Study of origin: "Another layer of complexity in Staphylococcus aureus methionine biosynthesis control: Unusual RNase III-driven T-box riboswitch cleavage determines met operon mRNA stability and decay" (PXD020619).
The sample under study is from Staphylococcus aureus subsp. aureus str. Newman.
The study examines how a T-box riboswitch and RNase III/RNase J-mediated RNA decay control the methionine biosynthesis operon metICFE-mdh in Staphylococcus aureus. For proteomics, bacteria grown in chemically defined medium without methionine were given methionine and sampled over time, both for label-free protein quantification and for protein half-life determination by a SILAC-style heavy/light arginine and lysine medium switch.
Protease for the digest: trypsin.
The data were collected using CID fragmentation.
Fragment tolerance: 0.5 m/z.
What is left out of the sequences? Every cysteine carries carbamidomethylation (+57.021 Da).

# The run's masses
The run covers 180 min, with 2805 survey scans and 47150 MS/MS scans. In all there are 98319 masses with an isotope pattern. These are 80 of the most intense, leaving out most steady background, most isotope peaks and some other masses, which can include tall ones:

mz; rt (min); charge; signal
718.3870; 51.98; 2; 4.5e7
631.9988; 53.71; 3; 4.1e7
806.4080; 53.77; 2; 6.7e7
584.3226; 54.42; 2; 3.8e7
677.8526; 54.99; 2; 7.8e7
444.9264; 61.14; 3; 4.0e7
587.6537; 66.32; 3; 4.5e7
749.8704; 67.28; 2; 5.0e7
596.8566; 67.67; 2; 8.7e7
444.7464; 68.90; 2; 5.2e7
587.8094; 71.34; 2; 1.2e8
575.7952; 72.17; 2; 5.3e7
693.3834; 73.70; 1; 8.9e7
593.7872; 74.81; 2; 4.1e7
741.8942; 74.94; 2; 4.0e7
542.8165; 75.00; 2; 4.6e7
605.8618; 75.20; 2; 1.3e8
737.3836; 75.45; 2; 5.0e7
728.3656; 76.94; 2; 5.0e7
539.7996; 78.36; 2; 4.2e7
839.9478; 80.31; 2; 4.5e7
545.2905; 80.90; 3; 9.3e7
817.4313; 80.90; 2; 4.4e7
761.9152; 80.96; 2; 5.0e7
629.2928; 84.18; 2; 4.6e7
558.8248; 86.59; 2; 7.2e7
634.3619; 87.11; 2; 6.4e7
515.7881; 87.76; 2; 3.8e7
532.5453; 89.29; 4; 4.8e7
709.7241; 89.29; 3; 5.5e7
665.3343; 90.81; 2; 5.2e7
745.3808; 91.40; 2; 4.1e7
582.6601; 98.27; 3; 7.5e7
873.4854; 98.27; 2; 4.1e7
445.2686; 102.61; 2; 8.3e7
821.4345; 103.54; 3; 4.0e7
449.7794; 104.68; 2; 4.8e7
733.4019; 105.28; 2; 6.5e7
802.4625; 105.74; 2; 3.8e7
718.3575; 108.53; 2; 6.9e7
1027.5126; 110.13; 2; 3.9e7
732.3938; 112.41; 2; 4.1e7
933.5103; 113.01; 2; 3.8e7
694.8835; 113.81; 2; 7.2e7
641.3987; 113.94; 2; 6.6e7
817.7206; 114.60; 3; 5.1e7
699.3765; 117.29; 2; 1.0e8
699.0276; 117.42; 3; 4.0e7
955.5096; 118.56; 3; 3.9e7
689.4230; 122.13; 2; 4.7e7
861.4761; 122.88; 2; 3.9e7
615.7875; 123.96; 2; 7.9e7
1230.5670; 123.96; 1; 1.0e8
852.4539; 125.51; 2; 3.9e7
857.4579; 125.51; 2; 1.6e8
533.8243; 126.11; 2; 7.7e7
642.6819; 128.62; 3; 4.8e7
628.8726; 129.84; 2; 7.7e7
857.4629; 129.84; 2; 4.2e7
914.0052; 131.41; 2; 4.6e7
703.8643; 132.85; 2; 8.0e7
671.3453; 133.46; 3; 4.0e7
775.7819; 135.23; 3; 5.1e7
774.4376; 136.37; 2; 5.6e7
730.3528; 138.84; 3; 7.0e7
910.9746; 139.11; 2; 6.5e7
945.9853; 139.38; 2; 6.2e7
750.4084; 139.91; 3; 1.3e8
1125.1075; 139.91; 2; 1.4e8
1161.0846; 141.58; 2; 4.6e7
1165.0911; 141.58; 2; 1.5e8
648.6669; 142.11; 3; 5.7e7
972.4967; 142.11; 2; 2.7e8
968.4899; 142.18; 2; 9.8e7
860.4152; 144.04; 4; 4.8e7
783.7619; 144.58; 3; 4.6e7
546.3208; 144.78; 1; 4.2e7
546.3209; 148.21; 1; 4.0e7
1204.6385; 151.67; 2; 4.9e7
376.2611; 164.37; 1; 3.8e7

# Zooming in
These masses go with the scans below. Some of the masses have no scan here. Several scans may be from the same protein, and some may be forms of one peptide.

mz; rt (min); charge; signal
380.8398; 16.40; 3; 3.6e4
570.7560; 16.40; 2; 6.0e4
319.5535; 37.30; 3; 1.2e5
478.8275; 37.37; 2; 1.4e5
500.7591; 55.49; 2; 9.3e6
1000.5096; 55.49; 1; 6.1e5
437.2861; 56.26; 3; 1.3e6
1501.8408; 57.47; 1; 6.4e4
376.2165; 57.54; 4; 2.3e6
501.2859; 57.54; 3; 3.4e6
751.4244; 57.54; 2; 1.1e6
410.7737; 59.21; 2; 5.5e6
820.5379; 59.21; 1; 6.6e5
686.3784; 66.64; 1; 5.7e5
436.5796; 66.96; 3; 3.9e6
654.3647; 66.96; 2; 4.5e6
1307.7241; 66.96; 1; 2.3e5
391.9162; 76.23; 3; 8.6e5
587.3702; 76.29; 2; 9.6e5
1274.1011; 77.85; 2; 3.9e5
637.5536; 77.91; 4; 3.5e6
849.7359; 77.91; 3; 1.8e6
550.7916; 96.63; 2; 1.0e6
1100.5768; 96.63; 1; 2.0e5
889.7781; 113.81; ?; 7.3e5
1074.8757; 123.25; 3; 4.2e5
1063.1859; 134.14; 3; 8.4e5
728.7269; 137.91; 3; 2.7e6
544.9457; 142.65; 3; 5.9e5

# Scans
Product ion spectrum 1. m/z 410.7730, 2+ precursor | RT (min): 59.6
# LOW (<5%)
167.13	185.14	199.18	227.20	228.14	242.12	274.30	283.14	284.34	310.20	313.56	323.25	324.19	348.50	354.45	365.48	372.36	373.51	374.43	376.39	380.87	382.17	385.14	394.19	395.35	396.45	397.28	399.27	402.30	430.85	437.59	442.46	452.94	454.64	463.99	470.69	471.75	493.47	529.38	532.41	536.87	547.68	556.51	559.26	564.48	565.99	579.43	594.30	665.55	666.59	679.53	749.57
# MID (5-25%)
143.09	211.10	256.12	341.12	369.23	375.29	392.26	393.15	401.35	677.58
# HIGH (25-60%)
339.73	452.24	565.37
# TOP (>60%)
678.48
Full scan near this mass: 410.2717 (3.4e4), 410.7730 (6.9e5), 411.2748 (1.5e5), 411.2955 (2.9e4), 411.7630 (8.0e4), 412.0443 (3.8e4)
What each peak is: y4 = 452.24, y5 +L = 565.37, y6 +I = 678.48, y6^2 = 339.73, y7^2 +A = 375.29, b2 +AA = 143.09, b3 +I = 256.12, b4 +L = 369.23, y6 iso1 = 679.53
Plausible peptides:
1) AAILPLSK(+8) | confident
Protein: Glycine--tRNA ligase (glyQS, A6QHA8)

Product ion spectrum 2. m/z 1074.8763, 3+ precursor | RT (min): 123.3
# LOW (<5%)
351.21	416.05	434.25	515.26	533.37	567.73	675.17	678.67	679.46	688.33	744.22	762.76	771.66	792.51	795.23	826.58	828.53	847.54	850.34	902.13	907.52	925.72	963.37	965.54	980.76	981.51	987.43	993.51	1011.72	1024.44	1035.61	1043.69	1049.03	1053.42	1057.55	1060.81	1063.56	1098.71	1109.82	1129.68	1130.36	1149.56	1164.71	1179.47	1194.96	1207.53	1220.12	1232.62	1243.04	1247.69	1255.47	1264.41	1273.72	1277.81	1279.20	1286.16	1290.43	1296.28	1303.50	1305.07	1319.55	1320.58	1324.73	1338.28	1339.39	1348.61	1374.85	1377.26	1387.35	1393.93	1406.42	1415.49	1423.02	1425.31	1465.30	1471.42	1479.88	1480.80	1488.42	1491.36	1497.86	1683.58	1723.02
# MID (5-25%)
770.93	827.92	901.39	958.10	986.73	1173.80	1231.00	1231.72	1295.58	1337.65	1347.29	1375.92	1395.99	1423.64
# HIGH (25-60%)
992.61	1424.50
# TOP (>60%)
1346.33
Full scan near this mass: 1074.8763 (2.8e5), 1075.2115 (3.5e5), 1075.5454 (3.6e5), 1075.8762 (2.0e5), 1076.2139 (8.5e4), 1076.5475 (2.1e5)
What each peak is: y12 = 1374.85, y13^2 +R(+10) = 770.93, y15^2 +FL = 901.39, y19^2 = 1129.68, y21^2 +DS = 1231.00, y22^2 +E = 1295.58, y25^2 +GVT = 1423.64, y26^3 +Q = 992.61, y22-H2O^2 = 1286.16
Plausible peptides:
1) TFQGVTEDSTNEIFLR(+10)PETAQGIFVNYK(+8) | confident
Protein: Glycine--tRNA ligase (glyQS, A6QHA8)

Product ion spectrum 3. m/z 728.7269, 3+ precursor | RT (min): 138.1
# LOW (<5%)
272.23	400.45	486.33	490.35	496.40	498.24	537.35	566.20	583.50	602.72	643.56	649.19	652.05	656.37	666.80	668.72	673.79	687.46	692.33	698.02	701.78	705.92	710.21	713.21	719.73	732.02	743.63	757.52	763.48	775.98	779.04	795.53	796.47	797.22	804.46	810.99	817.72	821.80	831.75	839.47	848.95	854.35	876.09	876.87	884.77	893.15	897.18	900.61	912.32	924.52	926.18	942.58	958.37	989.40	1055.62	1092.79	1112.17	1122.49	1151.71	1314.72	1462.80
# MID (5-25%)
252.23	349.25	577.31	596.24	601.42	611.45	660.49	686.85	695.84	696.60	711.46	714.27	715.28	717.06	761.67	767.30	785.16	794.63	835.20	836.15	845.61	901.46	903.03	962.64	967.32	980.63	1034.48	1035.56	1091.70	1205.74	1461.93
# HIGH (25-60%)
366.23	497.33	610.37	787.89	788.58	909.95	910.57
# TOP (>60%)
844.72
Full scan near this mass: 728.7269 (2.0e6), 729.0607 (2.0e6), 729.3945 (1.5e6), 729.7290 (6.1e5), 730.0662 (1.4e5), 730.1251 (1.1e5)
What each peak is: y2 +PK(+8) = 252.23, y3 +N = 366.23, y4 +M = 497.33, y5 +L = 610.37, y7 +AI = 794.63, y9 +DA = 980.63, b4 = 490.35, b5 +S = 577.31, b9 = 1034.48, b10 +G = 1091.70, b12^2 +ID = 660.49, b13^2 +A = 695.84, b15^2 +AI = 787.89, b16^2 +L = 844.72, b17^2 +M = 909.95, b18^2 +N = 967.32, b6-H2O = 656.37, b13-H2O^2 = 686.85, y18^2 or y9-H2O = 962.64, y4 iso1 = 498.24, y5 iso1 = 611.45, y7 iso1 = 795.53, b9 iso1 = 1035.56, b10 iso1 = 1092.79
Plausible peptides:
1) FITQSPFNVGIDAAILMNPK(+8) | confident
Protein: Glycine--tRNA ligase (glyQS, A6QHA8)

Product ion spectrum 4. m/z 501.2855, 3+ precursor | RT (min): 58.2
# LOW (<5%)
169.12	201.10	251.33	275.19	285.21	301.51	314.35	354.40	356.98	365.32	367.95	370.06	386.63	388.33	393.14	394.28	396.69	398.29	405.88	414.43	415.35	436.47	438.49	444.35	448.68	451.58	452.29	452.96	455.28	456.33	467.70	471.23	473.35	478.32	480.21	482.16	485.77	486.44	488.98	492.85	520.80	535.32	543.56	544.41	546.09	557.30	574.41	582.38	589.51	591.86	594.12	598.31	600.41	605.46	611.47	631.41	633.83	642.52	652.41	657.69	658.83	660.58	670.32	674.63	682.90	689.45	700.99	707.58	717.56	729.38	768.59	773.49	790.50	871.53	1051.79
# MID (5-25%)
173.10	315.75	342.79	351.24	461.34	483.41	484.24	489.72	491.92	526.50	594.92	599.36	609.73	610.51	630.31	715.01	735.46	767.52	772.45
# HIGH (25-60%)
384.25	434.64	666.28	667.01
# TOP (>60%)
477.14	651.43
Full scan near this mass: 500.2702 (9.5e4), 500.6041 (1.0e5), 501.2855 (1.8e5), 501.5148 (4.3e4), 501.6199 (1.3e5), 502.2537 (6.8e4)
What each peak is: y3 +PYK(+8) = 415.35, y4 +A = 486.44, y5 +L = 599.36, y6 +A = 670.32, y7 +P = 767.52, y7^2 = 384.25, y9^2 +FH = 526.50, y10^2 +H = 594.92, y11^2 +L = 651.43, y11^3 = 434.64, b2 +TV = 201.10, b6 = 735.46, b10^2 = 544.41, b12^2 +PY = 674.63, a2 = 173.10, y5 iso1 = 600.41, y7 iso1 = 768.59
Plausible peptides:
1) TVLHFHPALAPYK(+8) | confident
Protein: Glycine--tRNA ligase (glyQS, A6QHA8)

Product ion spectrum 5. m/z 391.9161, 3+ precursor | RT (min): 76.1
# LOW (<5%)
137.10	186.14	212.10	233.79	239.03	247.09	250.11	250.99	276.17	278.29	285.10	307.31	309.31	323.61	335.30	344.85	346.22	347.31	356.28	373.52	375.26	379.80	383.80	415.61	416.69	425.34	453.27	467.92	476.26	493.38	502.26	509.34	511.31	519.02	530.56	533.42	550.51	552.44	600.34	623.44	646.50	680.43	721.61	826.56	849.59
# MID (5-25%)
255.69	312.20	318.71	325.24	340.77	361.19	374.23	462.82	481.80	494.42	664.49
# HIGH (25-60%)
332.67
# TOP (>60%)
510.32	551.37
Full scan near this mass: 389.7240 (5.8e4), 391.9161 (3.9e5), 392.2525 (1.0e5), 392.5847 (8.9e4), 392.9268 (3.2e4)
What each peak is: y2 +GK(+8) = 212.10, y3 +I = 325.24, y4 +Q = 453.27, y5^2 +G = 255.69, y6 +I = 623.44, y6^2 = 312.20, y7 +G = 680.43, y7^2 = 340.77, y9^2 +PF = 462.82, b3 +K(+8)LP = 347.31, b4 +F = 494.42, b5 +G = 551.37, b5^2 = 276.17, b6 +I = 664.49, b6^2 = 332.67, b7^2 +G = 361.19, b8^2 +Q = 425.34, b9^2 +I = 481.80, b5-H2O = 533.42, y5 or b10^2 = 510.32, b5 iso1 = 552.44
Plausible peptides:
1) K(+8)LPFGIGQIGK(+8) | confident
Protein: Glycine--tRNA ligase (glyQS, A6QHA8)

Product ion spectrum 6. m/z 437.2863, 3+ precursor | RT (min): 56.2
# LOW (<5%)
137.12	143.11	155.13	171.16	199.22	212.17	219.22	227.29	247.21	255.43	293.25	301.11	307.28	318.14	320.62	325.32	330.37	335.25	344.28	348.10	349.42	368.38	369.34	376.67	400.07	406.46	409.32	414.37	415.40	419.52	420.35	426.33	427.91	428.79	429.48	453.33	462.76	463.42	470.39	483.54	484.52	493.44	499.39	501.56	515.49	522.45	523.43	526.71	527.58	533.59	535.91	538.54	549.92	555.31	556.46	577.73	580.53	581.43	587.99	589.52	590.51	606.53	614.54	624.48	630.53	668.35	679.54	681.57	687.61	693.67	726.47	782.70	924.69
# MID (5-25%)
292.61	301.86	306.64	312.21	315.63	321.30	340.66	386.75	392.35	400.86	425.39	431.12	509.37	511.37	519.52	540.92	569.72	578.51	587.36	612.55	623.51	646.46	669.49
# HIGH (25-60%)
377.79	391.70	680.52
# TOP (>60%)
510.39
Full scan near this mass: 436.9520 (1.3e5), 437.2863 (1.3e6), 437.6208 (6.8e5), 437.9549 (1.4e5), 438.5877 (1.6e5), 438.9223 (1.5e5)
Compared with scan 5, this peptide measures about 136.11 Da heavier. Shared peaks include that scan's y2, y3, y4, y6, y6^2 and y7. Moved by the same mass, divided by the ion's charge: that scan's b4 to 630.53 (b5 here), b5 to 687.61 (b6 here), b5^2 to 344.28 (b6^2 here), b6^2 to 400.86 (b7^2 here), b9^2 to 549.92 (b10^2 here).
What each peak is: y2 +GK(+8) = 212.17, y3 +I = 325.32, y4 +Q = 453.33, y5 +G = 510.39, y6 +I = 623.51, y6^2 = 312.21, y7 +G = 680.52, y10^2 +LPF = 519.52, y11^2 +K(+8) = 587.36, b5 = 630.53, b6 +G = 687.61, b6^2 = 344.28, b7^2 +I = 400.86, b10^2 +GQI = 549.92, b5-H2O = 612.55, b11-H2O^2 = 569.72, y5 iso1 = 511.37, y6 iso1 = 624.48, y7 iso1 = 681.57
Plausible peptides:
1) K(+8)K(+8)LPFGIGQIGK(+8) | confident
Protein: Glycine--tRNA ligase (glyQS, A6QHA8)

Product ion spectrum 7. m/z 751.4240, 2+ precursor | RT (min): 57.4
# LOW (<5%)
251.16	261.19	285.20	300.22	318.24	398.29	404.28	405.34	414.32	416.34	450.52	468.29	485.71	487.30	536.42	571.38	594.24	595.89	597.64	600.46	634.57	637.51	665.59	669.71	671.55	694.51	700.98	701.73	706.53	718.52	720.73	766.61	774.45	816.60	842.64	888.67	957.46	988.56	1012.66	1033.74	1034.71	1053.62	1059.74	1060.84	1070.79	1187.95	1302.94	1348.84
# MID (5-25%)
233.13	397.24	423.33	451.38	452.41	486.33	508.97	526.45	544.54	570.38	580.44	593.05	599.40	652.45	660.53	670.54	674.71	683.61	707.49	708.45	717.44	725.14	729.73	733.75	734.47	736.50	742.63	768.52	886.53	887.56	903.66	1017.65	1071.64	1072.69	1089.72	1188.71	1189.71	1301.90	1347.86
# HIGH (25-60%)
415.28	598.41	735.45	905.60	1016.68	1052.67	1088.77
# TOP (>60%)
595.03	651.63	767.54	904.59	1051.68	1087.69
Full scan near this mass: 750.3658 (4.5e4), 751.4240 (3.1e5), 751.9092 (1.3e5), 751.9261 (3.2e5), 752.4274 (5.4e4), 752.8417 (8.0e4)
Same neutral mass as scan 4, at another charge. The peaks in common include scan 4's b12^2, y3, y4, y5, y6, y7, y10^2 and y11^2.
What each peak is: y2 +YK(+8) = 318.24, y3 +P = 415.28, y4 +A = 486.33, y5 +L = 599.40, y6 +A = 670.54, y7 +P = 767.54, y8 +H = 904.59, y9 +F = 1051.68, y10 +H = 1188.71, y10^2 = 595.03, y11^2 +L = 651.63, y12^2 +V = 700.98, b4 = 451.38, b5 +F = 598.41, b6 +H = 735.45, b8 +PA = 903.66, b9 +L = 1016.68, b10 +A = 1087.69, b10^2 = 544.54, b12 +PY = 1347.86, b12^2 = 674.71, y2-H2O = 300.22, y8-NH3 = 887.56, b5-H2O = 580.44, b6-H2O = 717.44, a4 = 423.33, a5 = 570.38, a6 = 707.49, y8-H2O or b8-NH3 = 886.53, precursor-H2O^2 = 742.63, y3 iso1 = 416.34, y4 iso1 = 487.30, y5 iso1 = 600.46, y6 iso1 = 671.55, b6-H2O iso1 = 718.52, b6 iso1 = 736.50, y7 iso1 = 768.52, y8-NH3 iso1 = 888.67, y8 iso1 = 905.60, b9 iso1 = 1017.65, y9 iso1 = 1052.67, b10 iso1 = 1088.77, y10 iso1 = 1189.71, b12 iso1 = 1348.84
Plausible peptides:
1) TVLHFHPALAPYK(+8) | confident
Protein: Glycine--tRNA ligase (glyQS, A6QHA8)

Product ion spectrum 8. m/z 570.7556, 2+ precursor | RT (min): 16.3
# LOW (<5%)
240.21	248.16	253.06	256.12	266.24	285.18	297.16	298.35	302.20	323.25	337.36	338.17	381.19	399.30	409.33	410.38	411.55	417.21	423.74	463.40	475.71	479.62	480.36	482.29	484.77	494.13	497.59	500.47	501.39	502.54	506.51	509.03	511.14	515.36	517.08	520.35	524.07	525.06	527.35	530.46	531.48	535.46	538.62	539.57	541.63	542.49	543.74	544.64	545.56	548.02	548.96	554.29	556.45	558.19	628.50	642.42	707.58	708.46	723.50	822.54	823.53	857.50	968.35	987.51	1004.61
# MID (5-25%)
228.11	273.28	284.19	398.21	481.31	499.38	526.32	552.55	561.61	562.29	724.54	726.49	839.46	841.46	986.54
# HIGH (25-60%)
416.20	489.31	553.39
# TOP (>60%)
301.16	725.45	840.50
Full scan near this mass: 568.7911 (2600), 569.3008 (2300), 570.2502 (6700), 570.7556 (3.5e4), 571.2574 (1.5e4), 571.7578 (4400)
What each peak is: y2 +EK(+8) = 284.19, y4 +TN = 499.38, y6 +PE = 725.45, y7 +D = 840.50, y8^2 +H = 489.31, b2 +YH = 301.16, b3 +D = 416.20, b5 +PE = 642.42, b7 +TN = 857.50, b8 +E = 986.54, y2-H2O = 266.24, y3-NH3 = 381.19, y4-H2O = 481.31, y6-H2O = 707.58, y7-H2O = 822.54, b7-H2O = 839.46, a2 = 273.28, y3 or b3-H2O = 398.21, precursor-H2O^2 = 561.61, b3 iso1 = 417.21, y4 iso1 = 500.47, y6 iso1 = 726.49, y7 iso1 = 841.46, b8 iso1 = 987.51
Plausible peptides:
1) YHDPETNEK(+8) | confident
Protein: Glycine--tRNA ligase (glyQS, A6QHA8)

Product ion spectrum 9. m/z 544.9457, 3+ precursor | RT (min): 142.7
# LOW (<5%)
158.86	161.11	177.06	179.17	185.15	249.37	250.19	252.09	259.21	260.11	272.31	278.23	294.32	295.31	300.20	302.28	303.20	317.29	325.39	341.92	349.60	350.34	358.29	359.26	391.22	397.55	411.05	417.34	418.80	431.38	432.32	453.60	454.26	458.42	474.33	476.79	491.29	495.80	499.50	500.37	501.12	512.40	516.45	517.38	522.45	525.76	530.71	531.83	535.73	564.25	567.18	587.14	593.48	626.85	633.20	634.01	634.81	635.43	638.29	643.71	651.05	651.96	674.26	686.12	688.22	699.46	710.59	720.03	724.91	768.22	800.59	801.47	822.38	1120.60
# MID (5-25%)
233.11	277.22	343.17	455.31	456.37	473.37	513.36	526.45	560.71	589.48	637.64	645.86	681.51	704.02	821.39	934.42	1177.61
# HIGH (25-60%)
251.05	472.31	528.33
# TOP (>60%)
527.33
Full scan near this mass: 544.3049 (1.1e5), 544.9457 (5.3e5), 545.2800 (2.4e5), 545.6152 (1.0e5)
What each peak is: y3 +ASR(+10) = 343.17, y5 +GI = 513.36, y6 +W = 699.46, y6^2 = 350.34, b7 = 821.39, b8 +L = 934.42, b9 +W = 1120.60, b10 +G = 1177.61, b10^2 = 589.48, b11^2 +I = 645.86, b7 iso1 = 822.38
Plausible peptides:
1) FPFGWGELWGIASR(+10) | confident
Protein: Glycine--tRNA ligase (glyQS, A6QHA8)

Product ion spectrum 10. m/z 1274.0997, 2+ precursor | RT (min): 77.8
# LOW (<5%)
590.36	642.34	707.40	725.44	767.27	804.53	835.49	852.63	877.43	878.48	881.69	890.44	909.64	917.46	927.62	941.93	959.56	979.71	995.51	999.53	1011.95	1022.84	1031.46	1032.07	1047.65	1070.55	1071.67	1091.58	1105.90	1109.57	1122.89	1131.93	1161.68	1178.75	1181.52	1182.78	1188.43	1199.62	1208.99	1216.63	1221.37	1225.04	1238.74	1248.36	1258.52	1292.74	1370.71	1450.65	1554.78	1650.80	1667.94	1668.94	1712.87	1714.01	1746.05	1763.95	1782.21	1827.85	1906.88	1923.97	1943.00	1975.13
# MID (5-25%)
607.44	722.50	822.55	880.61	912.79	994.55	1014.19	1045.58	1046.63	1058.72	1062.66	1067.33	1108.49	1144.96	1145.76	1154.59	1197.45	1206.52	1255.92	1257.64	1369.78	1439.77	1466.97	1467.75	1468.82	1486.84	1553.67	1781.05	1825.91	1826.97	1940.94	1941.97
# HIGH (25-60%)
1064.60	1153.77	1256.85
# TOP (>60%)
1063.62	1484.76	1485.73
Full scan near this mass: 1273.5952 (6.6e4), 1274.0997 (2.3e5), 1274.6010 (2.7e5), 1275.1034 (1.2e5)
What each peak is: y5 = 607.44, y6 +D = 722.50, y7 +I = 835.49, y9 +PM = 1063.62, y10 +D = 1178.75, y11 +N = 1292.74, y12 +F = 1439.77, y14 +NN = 1667.94, y15 +L = 1781.05, y16^2 +H = 959.56, y17 +G = 1975.13, b8 = 880.61, b9 +N = 994.55, b10 +N = 1108.49, b12 +FN = 1369.78, b13 +D = 1484.76, b15 +PM = 1712.87, b16 +I = 1825.91, b17 +D = 1940.94, b20^2 +NK(+8)D = 1153.77, y5-NH3 = 590.36, y9-H2O = 1045.58, y10-NH3 = 1161.68, y14-NH3 = 1650.80, y15-NH3 = 1763.95, b10-NH3 = 1091.58, b13-NH3 = 1467.75, b17-NH3 = 1923.97, b8 iso1 = 881.69, b9 iso1 = 995.51, y9 iso1 = 1064.60, b10 iso1 = 1109.57, b12 iso1 = 1370.71, b13-NH3 iso1 = 1468.82, b13 iso1 = 1485.73, y14 iso1 = 1668.94, y15 iso1 = 1782.21, b16 iso1 = 1826.97, b17 iso1 = 1941.97
Plausible peptides:
1) VWEASGHLNNFNDPMIDNK(+8)DSK(+8) | confident
Protein: Glycine--tRNA ligase (glyQS, A6QHA8)

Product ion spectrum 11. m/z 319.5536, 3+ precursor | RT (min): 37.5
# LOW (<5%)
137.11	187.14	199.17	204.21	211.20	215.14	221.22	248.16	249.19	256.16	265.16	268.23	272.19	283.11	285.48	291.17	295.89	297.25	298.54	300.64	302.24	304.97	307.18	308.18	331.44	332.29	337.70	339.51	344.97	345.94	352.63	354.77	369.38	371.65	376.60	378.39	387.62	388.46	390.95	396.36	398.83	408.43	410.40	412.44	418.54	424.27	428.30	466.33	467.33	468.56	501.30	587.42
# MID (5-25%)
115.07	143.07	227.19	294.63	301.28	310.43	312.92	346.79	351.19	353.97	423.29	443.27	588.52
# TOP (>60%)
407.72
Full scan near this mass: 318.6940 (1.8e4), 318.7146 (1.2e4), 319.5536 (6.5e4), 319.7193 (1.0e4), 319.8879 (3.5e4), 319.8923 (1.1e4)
Relative to scan 1, the neutral mass is about 136.11 Da heavier. The peaks in common include scan 1's b2. Shifted by that mass, divided by the ion's charge: that scan's y4 to 588.52 (y5 here), y6^2 to 407.72 (y7^2 here), y7^2 to 443.27 (y8^2 here).
What each peak is: y3 +SK(+8)K(+8) = 378.39, y5 +PL = 588.52, y7^2 +IL = 407.72, y8^2 +A = 443.27, b2 +AA = 143.07, a2 = 115.07, y6^2 or b4-H2O = 351.19
Plausible peptides:
1) AAILPLSK(+8)K(+8) | confident
Protein: Glycine--tRNA ligase (glyQS, A6QHA8)

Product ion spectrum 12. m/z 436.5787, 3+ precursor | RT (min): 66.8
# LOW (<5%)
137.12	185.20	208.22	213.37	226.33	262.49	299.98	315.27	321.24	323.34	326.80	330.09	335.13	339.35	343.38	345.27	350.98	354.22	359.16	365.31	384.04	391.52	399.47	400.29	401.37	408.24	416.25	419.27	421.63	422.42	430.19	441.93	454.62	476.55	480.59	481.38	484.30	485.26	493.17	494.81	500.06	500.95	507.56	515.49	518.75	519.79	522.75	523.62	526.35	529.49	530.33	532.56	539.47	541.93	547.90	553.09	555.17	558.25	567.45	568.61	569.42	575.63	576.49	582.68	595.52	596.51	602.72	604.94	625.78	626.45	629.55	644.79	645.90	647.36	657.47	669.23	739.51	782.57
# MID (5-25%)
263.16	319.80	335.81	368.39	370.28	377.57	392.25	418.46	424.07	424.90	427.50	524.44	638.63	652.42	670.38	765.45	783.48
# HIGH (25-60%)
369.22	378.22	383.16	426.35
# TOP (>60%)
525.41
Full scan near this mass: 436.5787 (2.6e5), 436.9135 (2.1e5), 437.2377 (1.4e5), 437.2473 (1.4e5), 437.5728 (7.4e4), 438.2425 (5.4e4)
What each peak is: y3 +LAK(+8) = 339.35, y4 +S = 426.35, y5 +V = 525.41, y5^2 = 263.16, y6^2 +I = 319.80, b6 = 670.38, b7 +I = 783.48, b7^2 = 392.25, b7-H2O = 765.45, b7-H2O^2 = 383.16, y4 iso1 = 427.50, y5 iso1 = 526.35
Plausible peptides:
1) AK(+8)DMDTIVSLAK(+8) | confident
Protein: Glycine--tRNA ligase (glyQS, A6QHA8)

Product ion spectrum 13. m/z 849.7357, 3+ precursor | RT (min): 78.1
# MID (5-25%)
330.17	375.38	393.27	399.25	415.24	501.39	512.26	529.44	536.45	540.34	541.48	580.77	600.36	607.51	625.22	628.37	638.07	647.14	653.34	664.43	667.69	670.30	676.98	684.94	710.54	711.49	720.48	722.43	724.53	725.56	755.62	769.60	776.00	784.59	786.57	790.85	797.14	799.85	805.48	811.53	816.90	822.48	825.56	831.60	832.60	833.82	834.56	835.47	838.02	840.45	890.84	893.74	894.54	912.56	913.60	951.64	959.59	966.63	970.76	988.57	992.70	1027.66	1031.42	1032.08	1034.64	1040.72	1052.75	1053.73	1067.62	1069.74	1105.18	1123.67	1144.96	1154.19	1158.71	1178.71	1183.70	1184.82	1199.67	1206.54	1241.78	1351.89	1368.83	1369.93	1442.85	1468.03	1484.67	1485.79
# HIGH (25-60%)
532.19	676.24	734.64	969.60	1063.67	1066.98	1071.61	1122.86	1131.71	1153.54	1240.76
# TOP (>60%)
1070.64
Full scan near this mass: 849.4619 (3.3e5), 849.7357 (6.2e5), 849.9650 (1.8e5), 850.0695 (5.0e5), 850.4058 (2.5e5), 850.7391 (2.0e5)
Same neutral mass as scan 10, in a different charge state and at about the same time. Recurring here: that scan's b13, b20^2, y5, y6, y9, y10 and y16^2.
What each peak is: y5 = 607.51, y6 +D = 722.43, y8 +MI = 966.63, y9 +P = 1063.67, y10 +D = 1178.71, y12^2 +FN = 720.48, y14^2 +NN = 834.56, y15^2 +L = 890.84, y16^2 +H = 959.59, y18^2 +SG = 1031.42, y19^2 +A = 1066.98, y20^2 +E = 1131.71, y21^3 +W = 816.90, b3 +VWE = 415.24, b11^2 = 628.37, b13 +ND = 1484.67, b20^2 = 1153.54, y14-H2O^2 = 825.56, b12-H2O^2 = 676.24, b13 iso1 = 1485.79
Plausible peptides:
1) VWEASGHLNNFNDPMIDNK(+8)DSK(+8) | confident
Protein: Glycine--tRNA ligase (glyQS, A6QHA8)

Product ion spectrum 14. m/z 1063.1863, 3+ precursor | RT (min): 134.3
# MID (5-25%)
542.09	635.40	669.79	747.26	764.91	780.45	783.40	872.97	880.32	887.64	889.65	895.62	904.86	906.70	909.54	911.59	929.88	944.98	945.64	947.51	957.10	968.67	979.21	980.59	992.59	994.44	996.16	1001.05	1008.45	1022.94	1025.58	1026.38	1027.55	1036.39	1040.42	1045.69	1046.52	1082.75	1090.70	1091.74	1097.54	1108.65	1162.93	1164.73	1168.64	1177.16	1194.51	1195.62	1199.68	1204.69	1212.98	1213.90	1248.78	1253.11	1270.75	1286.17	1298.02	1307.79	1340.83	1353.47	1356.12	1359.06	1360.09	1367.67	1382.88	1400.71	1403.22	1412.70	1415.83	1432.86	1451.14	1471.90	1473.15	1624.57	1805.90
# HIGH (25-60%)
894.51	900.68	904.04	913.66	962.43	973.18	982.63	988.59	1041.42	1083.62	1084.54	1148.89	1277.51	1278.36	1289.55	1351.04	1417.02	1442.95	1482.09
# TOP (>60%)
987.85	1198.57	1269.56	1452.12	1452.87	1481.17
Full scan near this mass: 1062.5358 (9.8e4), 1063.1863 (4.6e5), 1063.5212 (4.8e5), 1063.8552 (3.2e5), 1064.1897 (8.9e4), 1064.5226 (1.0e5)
What each peak is: y7 = 913.66, y9 +GL = 1083.62, y10 +D = 1198.57, y11 +A = 1269.56, y12 +I = 1382.88, y17^2 = 973.18, y18^2 +K(+8) = 1041.42, y19^2 +V = 1090.70, y22^2 +MQD = 1277.51, y23^2 +Y = 1359.06, y23^3 = 906.70, y24^2 +D = 1417.02, y25^2 +E = 1481.17, y25^3 = 987.85, b8 = 1008.45, b12 = 1415.83, b15 +ENF = 1805.90, b6-H2O = 747.26, b15-H2O^2 = 894.51, y9 iso1 = 1084.54, y10 iso1 = 1199.68, y11 iso1 = 1270.75
Plausible peptides:
1) LIEDYMQDVK(+8)GDENFIADGLSFEQMK(+8)K(+8) | confident
Protein: Glycine--tRNA ligase (glyQS, A6QHA8)

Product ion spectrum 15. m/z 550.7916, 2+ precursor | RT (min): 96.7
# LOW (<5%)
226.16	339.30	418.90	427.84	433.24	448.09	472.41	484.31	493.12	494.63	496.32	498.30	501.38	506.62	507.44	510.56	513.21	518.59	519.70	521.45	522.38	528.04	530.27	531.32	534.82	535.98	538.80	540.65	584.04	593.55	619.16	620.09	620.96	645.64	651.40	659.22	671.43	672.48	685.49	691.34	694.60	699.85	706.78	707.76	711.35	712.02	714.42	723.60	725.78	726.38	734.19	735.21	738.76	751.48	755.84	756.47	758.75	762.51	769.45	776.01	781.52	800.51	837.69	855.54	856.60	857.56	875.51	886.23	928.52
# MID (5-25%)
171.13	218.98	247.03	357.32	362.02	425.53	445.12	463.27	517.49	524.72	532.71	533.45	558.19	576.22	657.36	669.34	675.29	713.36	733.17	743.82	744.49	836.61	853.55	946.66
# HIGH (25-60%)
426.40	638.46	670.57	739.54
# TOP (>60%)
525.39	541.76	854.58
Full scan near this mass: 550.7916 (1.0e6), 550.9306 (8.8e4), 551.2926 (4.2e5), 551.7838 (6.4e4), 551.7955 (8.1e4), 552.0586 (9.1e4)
Against scan 12, this peptide measures about 207.15 Da lighter. The peaks in common include that scan's y3, y4 and y5. Moved by the same mass: that scan's b6 to 463.27 (b4 here), b7 to 576.22 (b5 here).
What each peak is: y2 +AK(+8) = 226.16, y3 +L = 339.30, y4 +S = 426.40, y5 +V = 525.39, y6 +I = 638.46, y7 +T = 739.54, y8 +D = 854.58, b2 +DM = 247.03, b3 +D = 362.02, b4 +T = 463.27, b5 +I = 576.22, b6 +V = 675.29, b8 +SL = 875.51, y8-H2O = 836.61, b4-H2O = 445.12, b5-H2O = 558.19, b6-H2O = 657.36, b9-H2O = 928.52, a2 = 218.98, precursor-H2O^2 = 541.76, y8-H2O iso1 = 837.69, y8 iso1 = 855.54
Plausible peptides:
1) DMDTIVSLAK(+8) | confident
Protein: Glycine--tRNA ligase (glyQS, A6QHA8)

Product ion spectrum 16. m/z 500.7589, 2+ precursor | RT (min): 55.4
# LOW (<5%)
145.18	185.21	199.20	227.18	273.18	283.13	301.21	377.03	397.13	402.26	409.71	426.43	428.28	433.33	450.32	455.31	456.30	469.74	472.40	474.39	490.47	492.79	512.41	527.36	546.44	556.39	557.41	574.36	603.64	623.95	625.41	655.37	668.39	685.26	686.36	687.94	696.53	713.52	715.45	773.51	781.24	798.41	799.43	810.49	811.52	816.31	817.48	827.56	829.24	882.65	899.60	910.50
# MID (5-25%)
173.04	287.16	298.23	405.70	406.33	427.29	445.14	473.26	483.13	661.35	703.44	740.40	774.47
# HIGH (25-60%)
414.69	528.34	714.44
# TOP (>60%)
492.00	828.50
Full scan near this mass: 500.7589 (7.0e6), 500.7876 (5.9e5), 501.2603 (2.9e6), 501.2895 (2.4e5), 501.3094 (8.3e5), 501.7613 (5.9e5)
What each peak is: y1 +R(+10) = 185.21, y2 +I = 298.23, y3 +E = 427.29, y4 +T = 528.34, y5 +W = 714.44, y6 +N = 828.50, y6^2 = 414.69, y7 +A = 899.60, y7^2 = 450.32, b2 +TA = 173.04, b3 +N = 287.16, b4 +W = 473.26, b5 +T = 574.36, b6 +E = 703.44, b7 +I = 816.31, y6-NH3 = 811.52, y6-H2O^2 = 405.70, b4-NH3 = 456.30, b5-H2O = 556.39, b6-H2O = 685.26, b7-H2O = 798.41, b7-NH3 = 799.43, a2 = 145.18, precursor-H2O^2 = 492.00, y3 iso1 = 428.28, b4 iso1 = 474.39, y5 iso1 = 715.45, b7 iso1 = 817.48
Plausible peptides:
1) TANWTEIR(+10) | confident
Protein: Glycine--tRNA ligase (glyQS, A6QHA8)

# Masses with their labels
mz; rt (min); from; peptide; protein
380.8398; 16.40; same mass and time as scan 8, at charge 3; YHDPETNEK(+8); glyQS
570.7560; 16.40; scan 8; YHDPETNEK(+8); glyQS
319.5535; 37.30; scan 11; AAILPLSK(+8)K(+8); glyQS
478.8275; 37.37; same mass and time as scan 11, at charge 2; AAILPLSK(+8)K(+8); glyQS
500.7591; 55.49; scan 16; TANWTEIR(+10); glyQS
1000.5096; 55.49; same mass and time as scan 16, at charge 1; TANWTEIR(+10); glyQS
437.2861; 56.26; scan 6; K(+8)K(+8)LPFGIGQIGK(+8); glyQS
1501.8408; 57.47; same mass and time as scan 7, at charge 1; TVLHFHPALAPYK(+8); glyQS
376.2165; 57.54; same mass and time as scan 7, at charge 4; TVLHFHPALAPYK(+8); glyQS
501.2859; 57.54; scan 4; TVLHFHPALAPYK(+8); glyQS
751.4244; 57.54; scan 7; TVLHFHPALAPYK(+8); glyQS
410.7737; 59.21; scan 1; AAILPLSK(+8); glyQS
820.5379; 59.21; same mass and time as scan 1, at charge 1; AAILPLSK(+8); glyQS
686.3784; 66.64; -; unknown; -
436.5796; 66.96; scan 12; AK(+8)DMDTIVSLAK(+8); glyQS
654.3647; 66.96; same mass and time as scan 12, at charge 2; AK(+8)DMDTIVSLAK(+8); glyQS
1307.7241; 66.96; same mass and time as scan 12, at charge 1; AK(+8)DMDTIVSLAK(+8); glyQS
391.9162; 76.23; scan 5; K(+8)LPFGIGQIGK(+8); glyQS
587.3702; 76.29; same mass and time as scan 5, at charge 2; K(+8)LPFGIGQIGK(+8); glyQS
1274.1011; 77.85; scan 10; VWEASGHLNNFNDPMIDNK(+8)DSK(+8); glyQS
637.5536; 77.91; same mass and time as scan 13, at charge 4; VWEASGHLNNFNDPMIDNK(+8)DSK(+8); glyQS
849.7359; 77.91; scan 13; VWEASGHLNNFNDPMIDNK(+8)DSK(+8); glyQS
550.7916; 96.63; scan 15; DMDTIVSLAK(+8); glyQS
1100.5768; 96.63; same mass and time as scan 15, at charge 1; DMDTIVSLAK(+8); glyQS
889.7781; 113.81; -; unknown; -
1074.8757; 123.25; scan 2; TFQGVTEDSTNEIFLR(+10)PETAQGIFVNYK(+8); glyQS
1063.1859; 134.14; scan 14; LIEDYMQDVK(+8)GDENFIADGLSFEQMK(+8)K(+8); glyQS
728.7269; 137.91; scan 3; FITQSPFNVGIDAAILMNPK(+8); glyQS
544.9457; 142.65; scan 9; FPFGWGELWGIASR(+10); glyQS

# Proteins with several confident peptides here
- Scans 1, 2, 3, 4, 5, 6, 7, 8, 9, 10, 11, 12, 13, 14, 15 and 16: 14 peptides of Glycine--tRNA ligase (glyQS, A6QHA8). These scans cover residues 2-13, 53-94, 102-128, 142-149, 157-184, 192-203, 284-297, 315-323 and 360-381 of its 463 residues.